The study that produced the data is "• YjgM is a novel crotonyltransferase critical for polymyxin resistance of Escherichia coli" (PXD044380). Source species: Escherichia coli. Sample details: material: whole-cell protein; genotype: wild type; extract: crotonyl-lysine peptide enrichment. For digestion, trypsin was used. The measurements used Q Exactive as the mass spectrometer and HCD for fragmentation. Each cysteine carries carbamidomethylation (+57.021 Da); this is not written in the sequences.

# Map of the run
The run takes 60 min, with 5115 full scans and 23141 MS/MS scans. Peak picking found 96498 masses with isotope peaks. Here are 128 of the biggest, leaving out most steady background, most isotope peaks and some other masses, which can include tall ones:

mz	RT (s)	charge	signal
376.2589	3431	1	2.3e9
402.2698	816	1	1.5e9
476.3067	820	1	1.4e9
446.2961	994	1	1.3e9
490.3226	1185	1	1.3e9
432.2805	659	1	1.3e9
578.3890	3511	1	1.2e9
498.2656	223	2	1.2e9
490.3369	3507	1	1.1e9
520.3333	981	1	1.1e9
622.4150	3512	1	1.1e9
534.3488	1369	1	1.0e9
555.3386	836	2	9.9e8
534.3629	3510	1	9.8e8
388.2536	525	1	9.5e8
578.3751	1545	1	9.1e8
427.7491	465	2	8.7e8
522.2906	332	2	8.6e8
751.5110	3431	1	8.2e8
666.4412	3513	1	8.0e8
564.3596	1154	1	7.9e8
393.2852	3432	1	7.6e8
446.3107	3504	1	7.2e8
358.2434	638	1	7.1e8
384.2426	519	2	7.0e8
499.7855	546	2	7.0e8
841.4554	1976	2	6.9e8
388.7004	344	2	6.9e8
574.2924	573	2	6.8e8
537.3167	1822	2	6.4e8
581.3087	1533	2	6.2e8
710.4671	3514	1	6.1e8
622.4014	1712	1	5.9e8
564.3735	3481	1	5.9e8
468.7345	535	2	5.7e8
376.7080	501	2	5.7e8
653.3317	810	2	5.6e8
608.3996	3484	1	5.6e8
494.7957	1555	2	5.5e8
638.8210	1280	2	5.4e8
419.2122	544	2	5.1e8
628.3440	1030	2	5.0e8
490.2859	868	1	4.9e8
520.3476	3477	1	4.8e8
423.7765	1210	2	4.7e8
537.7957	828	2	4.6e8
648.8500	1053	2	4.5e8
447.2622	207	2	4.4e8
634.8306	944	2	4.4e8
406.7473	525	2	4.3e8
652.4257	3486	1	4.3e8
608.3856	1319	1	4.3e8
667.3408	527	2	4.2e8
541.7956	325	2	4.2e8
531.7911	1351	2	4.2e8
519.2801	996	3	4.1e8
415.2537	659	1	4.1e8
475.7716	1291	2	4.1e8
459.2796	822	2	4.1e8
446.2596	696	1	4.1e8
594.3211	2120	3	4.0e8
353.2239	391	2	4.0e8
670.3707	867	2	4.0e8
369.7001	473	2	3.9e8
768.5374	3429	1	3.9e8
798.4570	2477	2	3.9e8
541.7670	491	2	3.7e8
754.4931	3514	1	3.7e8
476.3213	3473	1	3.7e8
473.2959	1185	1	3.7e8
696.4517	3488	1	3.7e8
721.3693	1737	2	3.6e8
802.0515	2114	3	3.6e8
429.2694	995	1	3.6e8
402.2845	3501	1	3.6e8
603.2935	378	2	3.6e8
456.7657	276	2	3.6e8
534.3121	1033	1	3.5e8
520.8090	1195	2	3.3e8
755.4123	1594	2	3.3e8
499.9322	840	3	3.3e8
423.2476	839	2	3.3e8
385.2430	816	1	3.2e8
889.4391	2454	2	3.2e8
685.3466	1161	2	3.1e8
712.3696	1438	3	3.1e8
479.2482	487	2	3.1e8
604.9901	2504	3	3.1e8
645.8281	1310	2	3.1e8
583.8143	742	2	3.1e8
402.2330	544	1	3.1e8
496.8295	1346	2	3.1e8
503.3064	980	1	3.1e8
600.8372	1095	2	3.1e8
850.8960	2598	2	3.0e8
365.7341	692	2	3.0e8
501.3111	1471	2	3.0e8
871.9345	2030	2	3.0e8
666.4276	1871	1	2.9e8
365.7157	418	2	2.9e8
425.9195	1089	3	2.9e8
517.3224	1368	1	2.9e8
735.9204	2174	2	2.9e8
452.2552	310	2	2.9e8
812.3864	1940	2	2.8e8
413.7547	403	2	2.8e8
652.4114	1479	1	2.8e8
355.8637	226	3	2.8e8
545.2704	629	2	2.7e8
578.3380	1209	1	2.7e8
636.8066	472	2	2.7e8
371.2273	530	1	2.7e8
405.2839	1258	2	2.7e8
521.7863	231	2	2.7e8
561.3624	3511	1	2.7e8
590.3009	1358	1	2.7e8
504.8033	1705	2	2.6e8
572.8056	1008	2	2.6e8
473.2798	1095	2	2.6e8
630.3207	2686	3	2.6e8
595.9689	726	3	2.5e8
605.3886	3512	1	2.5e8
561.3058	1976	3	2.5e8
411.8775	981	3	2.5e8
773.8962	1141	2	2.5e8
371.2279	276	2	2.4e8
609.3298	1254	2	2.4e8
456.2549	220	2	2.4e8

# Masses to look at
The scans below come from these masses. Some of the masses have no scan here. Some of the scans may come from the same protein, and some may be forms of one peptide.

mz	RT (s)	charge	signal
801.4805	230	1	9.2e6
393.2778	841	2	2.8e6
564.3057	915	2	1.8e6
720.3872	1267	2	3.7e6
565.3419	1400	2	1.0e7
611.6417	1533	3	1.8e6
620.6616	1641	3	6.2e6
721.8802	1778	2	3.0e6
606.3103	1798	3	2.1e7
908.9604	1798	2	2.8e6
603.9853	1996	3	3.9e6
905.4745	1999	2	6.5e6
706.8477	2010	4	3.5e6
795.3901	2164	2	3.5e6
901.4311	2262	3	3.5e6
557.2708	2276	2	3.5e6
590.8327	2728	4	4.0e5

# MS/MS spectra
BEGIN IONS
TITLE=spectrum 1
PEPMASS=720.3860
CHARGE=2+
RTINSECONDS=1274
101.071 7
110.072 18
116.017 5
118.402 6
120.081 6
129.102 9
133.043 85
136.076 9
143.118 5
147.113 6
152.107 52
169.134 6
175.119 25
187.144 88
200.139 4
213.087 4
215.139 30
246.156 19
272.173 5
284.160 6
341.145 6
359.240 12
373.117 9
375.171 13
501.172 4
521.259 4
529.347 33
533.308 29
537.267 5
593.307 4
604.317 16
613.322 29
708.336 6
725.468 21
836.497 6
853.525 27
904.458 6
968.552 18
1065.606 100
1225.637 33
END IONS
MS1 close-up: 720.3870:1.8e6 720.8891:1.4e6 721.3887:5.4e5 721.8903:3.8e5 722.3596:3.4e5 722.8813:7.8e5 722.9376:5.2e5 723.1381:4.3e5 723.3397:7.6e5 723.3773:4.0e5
ID: TICPDQK[+68.0262]GLIAR (prob. 0.99)
Fragment assignments: 175.119 [y1], 246.156 [y2], 359.240 [y3], 529.347 [y5], 725.468 [y6], 853.525 [y7], 968.552 [y8], 1065.606 [y9], 533.308 [y9^2], 1225.637 [y10], 613.322 [y10^2], 215.139 [b2], 375.171 [b3], 836.497 [y7-NH3], 604.317 [y10-H2O^2], 187.144 [a2], 213.087 [internal PD], 341.145 [internal PDQ], 373.117 [internal CPD], 537.267 [internal PDQK[+68.0262]], 101.071 [Imm-Q], 133.043 [Imm-C(cam)]

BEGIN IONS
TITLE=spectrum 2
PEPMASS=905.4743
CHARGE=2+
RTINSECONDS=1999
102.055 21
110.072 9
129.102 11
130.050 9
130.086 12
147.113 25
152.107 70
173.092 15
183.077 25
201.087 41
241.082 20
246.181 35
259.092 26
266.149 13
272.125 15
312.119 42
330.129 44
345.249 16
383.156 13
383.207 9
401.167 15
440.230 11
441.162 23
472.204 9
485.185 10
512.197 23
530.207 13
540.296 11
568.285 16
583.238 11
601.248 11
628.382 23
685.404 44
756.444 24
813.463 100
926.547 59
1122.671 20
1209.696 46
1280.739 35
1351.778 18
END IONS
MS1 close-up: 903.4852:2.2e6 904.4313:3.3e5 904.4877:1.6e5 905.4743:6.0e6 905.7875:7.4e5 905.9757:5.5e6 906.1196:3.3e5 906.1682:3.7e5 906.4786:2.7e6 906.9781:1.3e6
ID: EAEEAASK[+68.0262]IGAGPWVVK (prob. 0.99)
Fragment assignments: 147.113 [y1], 246.181 [y2], 345.249 [y3], 628.382 [y5], 685.404 [y6], 756.444 [y7], 813.463 [y8], 926.547 [y9], 1122.671 [y10], 1209.696 [y11], 1280.739 [y12], 1351.778 [y13], 201.087 [b2], 330.129 [b3], 530.207 [b5], 601.248 [b6], 129.102 [y1-H2O], 130.086 [y1-NH3], 183.077 [b2-H2O], 312.119 [b3-H2O], 441.162 [b4-H2O], 512.197 [b5-H2O], 583.238 [b6-H2O], 102.055 [a1], 173.092 [a2], 241.082 [internal EE-H2O], 259.092 [internal EE], 272.125 [internal EAA], 383.207 [internal PWV], 401.167 [internal AEEA], 440.230 [internal GPWV]

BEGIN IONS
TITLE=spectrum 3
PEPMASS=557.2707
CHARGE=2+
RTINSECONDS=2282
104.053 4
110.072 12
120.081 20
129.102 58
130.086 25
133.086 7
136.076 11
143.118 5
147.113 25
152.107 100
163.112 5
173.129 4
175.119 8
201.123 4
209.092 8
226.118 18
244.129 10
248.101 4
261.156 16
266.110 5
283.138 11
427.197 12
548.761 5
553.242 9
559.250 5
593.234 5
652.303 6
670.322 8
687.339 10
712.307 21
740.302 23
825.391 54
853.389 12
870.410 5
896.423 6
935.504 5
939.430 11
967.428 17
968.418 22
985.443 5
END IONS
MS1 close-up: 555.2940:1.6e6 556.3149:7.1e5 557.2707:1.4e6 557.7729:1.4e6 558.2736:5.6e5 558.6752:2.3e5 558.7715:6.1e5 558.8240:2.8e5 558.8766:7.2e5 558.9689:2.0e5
ID: no peptide assigned

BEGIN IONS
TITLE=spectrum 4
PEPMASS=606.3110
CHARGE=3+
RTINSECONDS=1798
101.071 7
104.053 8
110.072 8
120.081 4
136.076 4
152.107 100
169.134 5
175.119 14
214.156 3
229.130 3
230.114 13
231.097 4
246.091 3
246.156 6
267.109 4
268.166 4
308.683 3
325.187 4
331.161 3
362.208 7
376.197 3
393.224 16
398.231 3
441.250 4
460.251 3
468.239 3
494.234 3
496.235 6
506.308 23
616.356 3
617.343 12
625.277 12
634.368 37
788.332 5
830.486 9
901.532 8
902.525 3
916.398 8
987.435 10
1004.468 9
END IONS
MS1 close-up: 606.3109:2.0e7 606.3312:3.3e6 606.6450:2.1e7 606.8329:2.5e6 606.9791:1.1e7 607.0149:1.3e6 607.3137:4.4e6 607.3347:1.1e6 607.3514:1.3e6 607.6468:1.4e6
ID: MNLHEYQAK[+68.0262]QLFAR (prob. 0.99)
Fragment assignments: 175.119 [y1], 246.156 [y2], 393.224 [y3], 506.308 [y4], 634.368 [y5], 830.486 [y6], 901.532 [y7], 246.091 [b2], 496.235 [b4], 625.277 [b5], 916.398 [b7], 987.435 [b8], 229.130 [y2-NH3], 376.197 [y3-NH3], 617.343 [y5-NH3], 468.239 [a4], 267.109 [internal HE], 268.166 [internal AK[+68.0262]], 325.187 [internal K[+68.0262]Q], 494.234 [internal NLHE], 101.071 [Imm-Q], 104.053 [Imm-M], 110.072 [Imm-H], 120.081 [Imm-F], 136.076 [Imm-Y]

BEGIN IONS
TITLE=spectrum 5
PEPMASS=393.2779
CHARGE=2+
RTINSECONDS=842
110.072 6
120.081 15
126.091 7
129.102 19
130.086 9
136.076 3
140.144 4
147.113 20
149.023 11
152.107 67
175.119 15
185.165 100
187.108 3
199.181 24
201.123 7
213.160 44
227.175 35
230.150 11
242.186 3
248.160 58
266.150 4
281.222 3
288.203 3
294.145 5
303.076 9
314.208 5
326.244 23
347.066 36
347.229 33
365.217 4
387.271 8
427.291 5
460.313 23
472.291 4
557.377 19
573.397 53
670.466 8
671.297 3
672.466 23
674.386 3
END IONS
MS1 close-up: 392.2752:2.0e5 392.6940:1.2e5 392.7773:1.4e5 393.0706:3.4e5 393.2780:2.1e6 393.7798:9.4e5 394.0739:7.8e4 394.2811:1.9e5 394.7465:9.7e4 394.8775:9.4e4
ID: IVILVTK (prob. 0.99)
Fragment assignments: 147.113 [y1], 248.160 [y2], 347.229 [y3], 460.313 [y4], 573.397 [y5], 672.466 [y6], 213.160 [b2], 326.244 [b3], 129.102 [y1-H2O], 130.086 [y1-NH3], 230.150 [y2-H2O], 185.165 [a2], 199.181 [internal IL-CO], 201.123 [internal VT], 227.175 [internal IL], 314.208 [internal LVT], 427.291 [internal ILVT]

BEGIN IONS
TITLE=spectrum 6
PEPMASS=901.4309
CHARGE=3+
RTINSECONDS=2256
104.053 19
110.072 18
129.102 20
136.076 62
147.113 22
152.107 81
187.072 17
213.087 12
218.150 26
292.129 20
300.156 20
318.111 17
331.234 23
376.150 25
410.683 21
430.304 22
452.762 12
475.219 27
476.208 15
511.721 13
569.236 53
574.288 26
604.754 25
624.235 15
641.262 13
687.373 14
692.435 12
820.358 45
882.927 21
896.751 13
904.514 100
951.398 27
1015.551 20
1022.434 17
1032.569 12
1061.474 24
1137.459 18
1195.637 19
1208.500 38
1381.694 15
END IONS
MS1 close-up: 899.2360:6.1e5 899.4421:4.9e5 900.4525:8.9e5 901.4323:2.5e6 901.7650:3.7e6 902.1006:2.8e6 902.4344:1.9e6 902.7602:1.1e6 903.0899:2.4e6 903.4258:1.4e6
ID: NEHDQK[+68.0262]MADAIDAYQPDYVVLAK (prob. 0.99)
Fragment assignments: 147.113 [y1], 218.150 [y2], 331.234 [y3], 430.304 [y4], 692.435 [y6], 904.514 [y8], 452.762 [y8^2], 1032.569 [y9], 1195.637 [y10], 1381.694 [y12], 624.235 [b5], 820.358 [b6], 410.683 [b6^2], 951.398 [b7], 476.208 [b7^2], 1022.434 [b8], 511.721 [b8^2], 1137.459 [b9], 569.236 [b9^2], 1208.500 [b10], 604.754 [b10^2], 129.102 [y1-H2O], 1015.551 [y9-NH3], 187.072 [internal AD], 213.087 [internal PD], 292.129 [internal YQ], 300.156 [internal DAI], 318.111 [internal MAD], 376.150 [internal PDY], 475.219 [internal PDYV], 574.288 [internal PDYVV], 687.373 [internal PDYVVL], 104.053 [Imm-M], 110.072 [Imm-H], 136.076 [Imm-Y]

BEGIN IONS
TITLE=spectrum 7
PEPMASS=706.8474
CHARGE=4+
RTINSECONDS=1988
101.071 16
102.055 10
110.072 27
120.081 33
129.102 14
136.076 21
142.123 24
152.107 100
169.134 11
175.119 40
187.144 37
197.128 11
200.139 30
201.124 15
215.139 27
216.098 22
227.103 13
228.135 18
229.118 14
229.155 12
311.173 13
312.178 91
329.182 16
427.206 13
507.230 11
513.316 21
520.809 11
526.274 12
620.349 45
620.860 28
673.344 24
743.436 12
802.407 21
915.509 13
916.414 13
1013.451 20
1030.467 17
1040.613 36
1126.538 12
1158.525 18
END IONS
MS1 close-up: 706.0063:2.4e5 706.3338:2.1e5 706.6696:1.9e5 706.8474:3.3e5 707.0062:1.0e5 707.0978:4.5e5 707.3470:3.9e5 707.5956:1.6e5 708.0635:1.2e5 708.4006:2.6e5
ID: ITNICYK[+68.0262]HELNIVQNNEFVDHR (prob. 0.90)
Fragment assignments: 175.119 [y1], 312.178 [y2], 427.206 [y3], 526.274 [y4], 673.344 [y5], 1030.467 [y8], 1158.525 [y9], 215.139 [b2], 329.182 [b3], 1013.451 [y8-NH3], 507.230 [y8-NH3^2], 197.128 [b2-H2O], 311.173 [b3-H2O], 187.144 [a2], 200.139 [internal NI-CO], 216.098 [internal TN], 228.135 [internal NI], 101.071 [Imm-Q], 102.055 [Imm-E], 110.072 [Imm-H], 120.081 [Imm-F], 136.076 [Imm-Y]

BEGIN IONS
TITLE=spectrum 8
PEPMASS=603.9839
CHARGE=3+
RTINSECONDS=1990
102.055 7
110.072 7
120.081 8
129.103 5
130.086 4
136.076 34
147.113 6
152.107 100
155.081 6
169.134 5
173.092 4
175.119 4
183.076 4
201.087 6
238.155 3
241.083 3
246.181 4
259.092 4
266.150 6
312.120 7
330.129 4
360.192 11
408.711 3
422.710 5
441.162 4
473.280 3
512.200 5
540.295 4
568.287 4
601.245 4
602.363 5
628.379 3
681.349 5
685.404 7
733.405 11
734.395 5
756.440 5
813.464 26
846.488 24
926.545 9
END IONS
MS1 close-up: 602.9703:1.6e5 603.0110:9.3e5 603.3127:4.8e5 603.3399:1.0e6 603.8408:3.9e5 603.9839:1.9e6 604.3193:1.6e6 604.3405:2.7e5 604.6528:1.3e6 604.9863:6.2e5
The same neutral mass as scan 2, at another charge and at about the same time. The peaks in common include that scan's b6, y1, y2, y5, y6, y7, y8 and y9.
ID: EAEEAASK[+68.0262]IGAGPWVVK (prob. 0.99)
Fragment assignments: 147.113 [y1], 246.181 [y2], 628.379 [y5], 685.404 [y6], 756.440 [y7], 813.464 [y8], 926.545 [y9], 201.087 [b2], 330.129 [b3], 601.245 [b6], 129.103 [y1-H2O], 130.086 [y1-NH3], 183.076 [b2-H2O], 312.120 [b3-H2O], 441.162 [b4-H2O], 512.200 [b5-H2O], 102.055 [a1], 173.092 [a2]

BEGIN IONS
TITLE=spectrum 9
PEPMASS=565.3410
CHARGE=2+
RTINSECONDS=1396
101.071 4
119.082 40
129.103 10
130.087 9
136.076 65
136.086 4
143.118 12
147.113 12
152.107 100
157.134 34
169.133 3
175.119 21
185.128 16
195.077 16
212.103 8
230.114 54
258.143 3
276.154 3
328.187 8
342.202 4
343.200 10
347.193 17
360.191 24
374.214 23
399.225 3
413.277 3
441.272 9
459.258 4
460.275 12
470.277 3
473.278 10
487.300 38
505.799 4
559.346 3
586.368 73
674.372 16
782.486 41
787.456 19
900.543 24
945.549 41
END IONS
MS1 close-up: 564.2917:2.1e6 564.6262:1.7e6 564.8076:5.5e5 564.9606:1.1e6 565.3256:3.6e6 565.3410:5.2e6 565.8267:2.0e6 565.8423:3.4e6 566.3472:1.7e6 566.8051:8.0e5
ID: ALYK[+68.0262]VLAQR (prob. 0.95)
Fragment assignments: 175.119 [y1], 374.214 [y3], 487.300 [y4], 586.368 [y5], 782.486 [y6], 945.549 [y7], 473.278 [y7^2], 185.128 [b2], 470.277 [y4-NH3], 157.134 [a2], 360.191 [internal YK[+68.0262]], 459.258 [internal YK[+68.0262]V], 101.071 [Imm-Q], 136.076 [Imm-Y]
Looks chimeric with: TQLIDVIAEK (2+, m/z 565.33): 147.113 [y1], 230.114 [b2], 276.154 [y2], 343.200 [b3], 347.193 [y3], 460.275 [y4], 559.346 [y5], 674.372 [y6], 787.456 [y7], 900.543 [y8]

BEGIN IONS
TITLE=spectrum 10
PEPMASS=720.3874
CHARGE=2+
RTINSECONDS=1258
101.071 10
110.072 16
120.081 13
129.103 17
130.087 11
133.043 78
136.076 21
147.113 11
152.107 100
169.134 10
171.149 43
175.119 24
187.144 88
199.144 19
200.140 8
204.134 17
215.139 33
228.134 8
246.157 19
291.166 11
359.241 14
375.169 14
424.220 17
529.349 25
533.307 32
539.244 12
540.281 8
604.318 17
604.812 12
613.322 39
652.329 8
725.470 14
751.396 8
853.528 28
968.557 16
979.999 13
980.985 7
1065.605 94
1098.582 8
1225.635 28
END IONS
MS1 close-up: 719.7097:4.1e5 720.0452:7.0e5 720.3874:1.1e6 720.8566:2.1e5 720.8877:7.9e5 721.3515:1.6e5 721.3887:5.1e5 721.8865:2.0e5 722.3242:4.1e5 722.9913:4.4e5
The same precursor as scan 1 and at about the same time. Recurring here: that scan's y5, y6, y7, y8, y9, y9^2, y10 and y10^2.
ID: TICPDQK[+68.0262]GLIAR (prob. 0.99)
Fragment assignments: 175.119 [y1], 246.157 [y2], 359.241 [y3], 529.349 [y5], 725.470 [y6], 853.528 [y7], 968.557 [y8], 1065.605 [y9], 533.307 [y9^2], 1225.635 [y10], 613.322 [y10^2], 215.139 [b2], 375.169 [b3], 604.318 [y10-H2O^2], 604.812 [y10-NH3^2], 187.144 [a2], 101.071 [Imm-Q], 133.043 [Imm-C(cam)]

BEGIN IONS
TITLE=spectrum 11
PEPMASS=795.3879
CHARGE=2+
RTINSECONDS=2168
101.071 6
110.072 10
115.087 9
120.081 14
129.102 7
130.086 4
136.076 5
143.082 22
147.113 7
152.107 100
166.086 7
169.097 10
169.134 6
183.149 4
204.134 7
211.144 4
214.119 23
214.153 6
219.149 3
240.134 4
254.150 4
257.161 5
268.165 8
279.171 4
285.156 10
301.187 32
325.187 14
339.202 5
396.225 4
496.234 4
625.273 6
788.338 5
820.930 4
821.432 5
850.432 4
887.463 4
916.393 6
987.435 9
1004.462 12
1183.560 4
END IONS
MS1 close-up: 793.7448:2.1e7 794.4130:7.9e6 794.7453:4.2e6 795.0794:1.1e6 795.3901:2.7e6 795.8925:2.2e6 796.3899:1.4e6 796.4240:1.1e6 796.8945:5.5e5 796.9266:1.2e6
Relative to scan 4, the neutral mass is about 227.15 Da lighter. Shared peaks include scan 4's b4, b5, b7 and b8.
ID: MNLHEYQAK[+68.0262]QLF (prob. 0.75)
Fragment assignments: 166.086 [y1], 279.171 [y2], 496.234 [b4], 625.273 [b5], 788.338 [b6], 916.393 [b7], 987.435 [b8], 1183.560 [b9], 101.071 [Imm-Q], 110.072 [Imm-H], 120.081 [Imm-F], 136.076 [Imm-Y]

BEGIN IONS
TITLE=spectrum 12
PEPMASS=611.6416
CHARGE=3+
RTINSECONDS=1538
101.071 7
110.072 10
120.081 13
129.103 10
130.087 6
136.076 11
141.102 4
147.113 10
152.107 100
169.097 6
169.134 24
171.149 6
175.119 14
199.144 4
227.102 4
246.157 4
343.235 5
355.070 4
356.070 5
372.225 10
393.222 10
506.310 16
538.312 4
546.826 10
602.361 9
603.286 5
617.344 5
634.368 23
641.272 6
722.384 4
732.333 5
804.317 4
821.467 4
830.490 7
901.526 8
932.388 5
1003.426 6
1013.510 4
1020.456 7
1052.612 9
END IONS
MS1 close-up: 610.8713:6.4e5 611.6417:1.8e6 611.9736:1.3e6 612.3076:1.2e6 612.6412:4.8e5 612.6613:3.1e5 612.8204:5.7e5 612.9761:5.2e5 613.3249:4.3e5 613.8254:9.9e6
Against scan 4, this peptide measures about 15.99 Da heavier. The peaks in common include scan 4's y1, y2, y3, y4, y5, y6 and y7. Moved by the same mass: scan 4's b5 to 641.272, b7 to 932.388, b8 to 1003.426.
ID: M[+15.9949]NLHEYQAK[+68.0262]QLFAR (prob. 0.99)
Fragment assignments: 175.119 [y1], 246.157 [y2], 393.222 [y3], 506.310 [y4], 634.368 [y5], 830.490 [y6], 901.526 [y7], 641.272 [b5], 932.388 [b7], 1003.426 [b8], 617.344 [y5-NH3], 101.071 [Imm-Q], 110.072 [Imm-H], 120.081 [Imm-F], 136.076 [Imm-Y]

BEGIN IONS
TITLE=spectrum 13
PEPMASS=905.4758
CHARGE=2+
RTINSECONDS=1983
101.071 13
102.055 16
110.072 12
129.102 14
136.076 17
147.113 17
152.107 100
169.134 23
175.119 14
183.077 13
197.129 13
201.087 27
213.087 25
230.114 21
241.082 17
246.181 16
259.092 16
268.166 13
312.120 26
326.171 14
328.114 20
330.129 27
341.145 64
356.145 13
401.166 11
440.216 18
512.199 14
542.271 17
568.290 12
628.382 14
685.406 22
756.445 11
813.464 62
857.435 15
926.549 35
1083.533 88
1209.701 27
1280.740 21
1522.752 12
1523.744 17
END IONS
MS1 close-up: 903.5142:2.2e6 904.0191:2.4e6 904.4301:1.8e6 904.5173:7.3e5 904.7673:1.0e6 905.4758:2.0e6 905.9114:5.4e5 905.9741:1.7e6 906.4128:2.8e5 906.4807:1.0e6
The same precursor as scan 2 and at about the same time. The peaks in common include that scan's y2, y5, y6, y7, y8, y9, y11 and y12.
ID: EAEEAASK[+68.0262]IGAGPWVVK (prob. 0.98)
Fragment assignments: 147.113 [y1], 246.181 [y2], 628.382 [y5], 685.406 [y6], 756.445 [y7], 813.464 [y8], 926.549 [y9], 1209.701 [y11], 1280.740 [y12], 201.087 [b2], 330.129 [b3], 129.102 [y1-H2O], 183.077 [b2-H2O], 312.120 [b3-H2O], 512.199 [b5-H2O], 102.055 [a1], 230.114 [internal AAS], 401.166 [internal AEEA]

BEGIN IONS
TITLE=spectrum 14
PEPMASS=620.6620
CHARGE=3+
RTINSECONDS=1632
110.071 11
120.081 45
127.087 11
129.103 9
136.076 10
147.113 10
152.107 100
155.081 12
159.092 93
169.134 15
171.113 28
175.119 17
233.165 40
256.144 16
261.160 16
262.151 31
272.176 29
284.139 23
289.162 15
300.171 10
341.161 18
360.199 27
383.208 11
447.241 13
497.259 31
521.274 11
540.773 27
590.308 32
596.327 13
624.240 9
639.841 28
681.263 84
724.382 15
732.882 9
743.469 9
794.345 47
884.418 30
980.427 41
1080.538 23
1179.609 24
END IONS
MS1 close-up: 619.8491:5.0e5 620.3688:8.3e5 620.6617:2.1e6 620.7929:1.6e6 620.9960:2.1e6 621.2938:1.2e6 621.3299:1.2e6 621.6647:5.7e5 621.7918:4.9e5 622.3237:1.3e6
ID: IGAGPWVVK[+68.0262]CQVHAGGR (prob. 0.99)
Fragment assignments: 175.119 [y1], 289.162 [y3], 360.199 [y4], 497.259 [y5], 596.327 [y6], 724.382 [y7], 884.418 [y8], 1080.538 [y9], 540.773 [y9^2], 1179.609 [y10], 590.308 [y10^2], 639.841 [y11^2], 732.882 [y12^2], 171.113 [b2], 127.087 [internal GP-CO], 155.081 [internal GP], 256.144 [internal PW-CO], 284.139 [internal PW], 341.161 [internal GPW], 383.208 [internal PWV], 110.071 [Imm-H], 159.092 [Imm-W]
Looks chimeric with: FLWIGCSDSR (2+, m/z 620.79): 261.160 [b2], 262.151 [y2], 447.241 [b3], 624.240 [y5], 681.263 [y6], 794.345 [y7], 980.427 [y8]

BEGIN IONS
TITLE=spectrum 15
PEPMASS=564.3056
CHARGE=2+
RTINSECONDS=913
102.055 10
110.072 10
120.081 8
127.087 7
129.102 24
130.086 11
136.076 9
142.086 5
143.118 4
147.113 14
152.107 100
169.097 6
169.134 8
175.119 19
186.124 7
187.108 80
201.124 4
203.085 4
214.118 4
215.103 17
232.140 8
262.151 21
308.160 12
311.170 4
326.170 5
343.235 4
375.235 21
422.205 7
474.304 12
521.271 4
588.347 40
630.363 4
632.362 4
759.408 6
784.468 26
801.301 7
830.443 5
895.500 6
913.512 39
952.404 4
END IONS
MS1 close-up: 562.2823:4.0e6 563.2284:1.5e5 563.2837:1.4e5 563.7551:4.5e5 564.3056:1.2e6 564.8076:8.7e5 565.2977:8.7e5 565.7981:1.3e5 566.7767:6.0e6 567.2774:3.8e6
ID: DVEK[+68.0262]NVLSR (prob. 0.99)
Fragment assignments: 175.119 [y1], 262.151 [y2], 375.235 [y3], 474.304 [y4], 588.347 [y5], 784.468 [y6], 913.512 [y7], 215.103 [b2], 895.500 [y7-H2O], 187.108 [a2], 186.124 [internal NV-CO], 201.124 [internal LS], 214.118 [internal NV], 308.160 [internal EK[+68.0262]-H2O], 311.170 [internal K[+68.0262]N], 326.170 [internal EK[+68.0262]], 102.055 [Imm-E]

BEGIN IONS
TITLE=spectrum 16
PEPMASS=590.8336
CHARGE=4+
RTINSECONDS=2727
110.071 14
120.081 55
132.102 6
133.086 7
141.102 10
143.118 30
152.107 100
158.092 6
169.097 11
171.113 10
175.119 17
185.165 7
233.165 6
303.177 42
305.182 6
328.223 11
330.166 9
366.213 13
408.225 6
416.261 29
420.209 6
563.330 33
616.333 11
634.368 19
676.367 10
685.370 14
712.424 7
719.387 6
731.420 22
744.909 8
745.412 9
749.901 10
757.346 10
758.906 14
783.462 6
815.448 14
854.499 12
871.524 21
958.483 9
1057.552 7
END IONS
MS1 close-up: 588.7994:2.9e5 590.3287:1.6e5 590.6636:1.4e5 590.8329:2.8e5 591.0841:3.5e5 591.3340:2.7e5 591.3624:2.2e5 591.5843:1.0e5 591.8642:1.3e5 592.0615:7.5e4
ID: FPNK[+68.0262]IINIHHSFLPAFIGAR (prob. 0.40)
Fragment assignments: 175.119 [y1], 303.177 [y3], 416.261 [y4], 563.330 [y5], 634.368 [y6], 731.420 [y7], 366.213 [y7^2], 685.370 [b11^2], 758.906 [b12^2], 815.448 [b13^2], 158.092 [y1-NH3], 676.367 [b11-H2O^2], 749.901 [b12-H2O^2], 141.102 [internal PA-CO], 143.118 [internal IG-CO], 169.097 [internal PA], 171.113 [internal IG], 408.225 [internal PNK[+68.0262]], 110.071 [Imm-H], 120.081 [Imm-F]

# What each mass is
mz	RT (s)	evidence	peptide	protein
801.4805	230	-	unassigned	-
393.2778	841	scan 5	IVILVTK	purU
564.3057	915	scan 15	DVEK[+68.0262]NVLSR	purU
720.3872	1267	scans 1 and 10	TICPDQK[+68.0262]GLIAR	purU
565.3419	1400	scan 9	ALYK[+68.0262]VLAQR	purU
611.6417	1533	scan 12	M[+15.9949]NLHEYQAK[+68.0262]QLFAR	sucC
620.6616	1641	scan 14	IGAGPWVVK[+68.0262]CQVHAGGR	sucC
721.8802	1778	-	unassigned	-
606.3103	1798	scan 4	MNLHEYQAK[+68.0262]QLFAR	sucC
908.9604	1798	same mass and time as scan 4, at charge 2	MNLHEYQAK[+68.0262]QLFAR	sucC
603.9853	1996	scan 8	EAEEAASK[+68.0262]IGAGPWVVK	sucC
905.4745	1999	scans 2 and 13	EAEEAASK[+68.0262]IGAGPWVVK	sucC
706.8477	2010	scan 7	ITNICYK[+68.0262]HELNIVQNNEFVDHR	purU
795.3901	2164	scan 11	MNLHEYQAK[+68.0262]QLF (uncertain)	sucC, if the peptide is right
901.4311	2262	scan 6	NEHDQK[+68.0262]MADAIDAYQPDYVVLAK	purU
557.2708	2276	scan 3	unassigned	-
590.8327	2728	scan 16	FPNK[+68.0262]IINIHHSFLPAFIGAR (only a guess)	purU, if the peptide is right

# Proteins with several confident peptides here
- Scans 1, 5, 6, 7, 9, 10 and 15: 6 peptides of Formyltetrahydrofolate deformylase (purU, P37051). These scans cover residues 11-44, 87-93, 146-168 and 252-269 of its 280 residues. Scan 16 may belong here too.
- Scans 2, 4, 8, 12, 13 and 14: 3 peptides of Succinate--CoA ligase [ADP-forming] subunit beta (sucC, P0A838). These scans cover residues 1-14 and 30-54 of its 388 residues. Scan 11 may belong here too.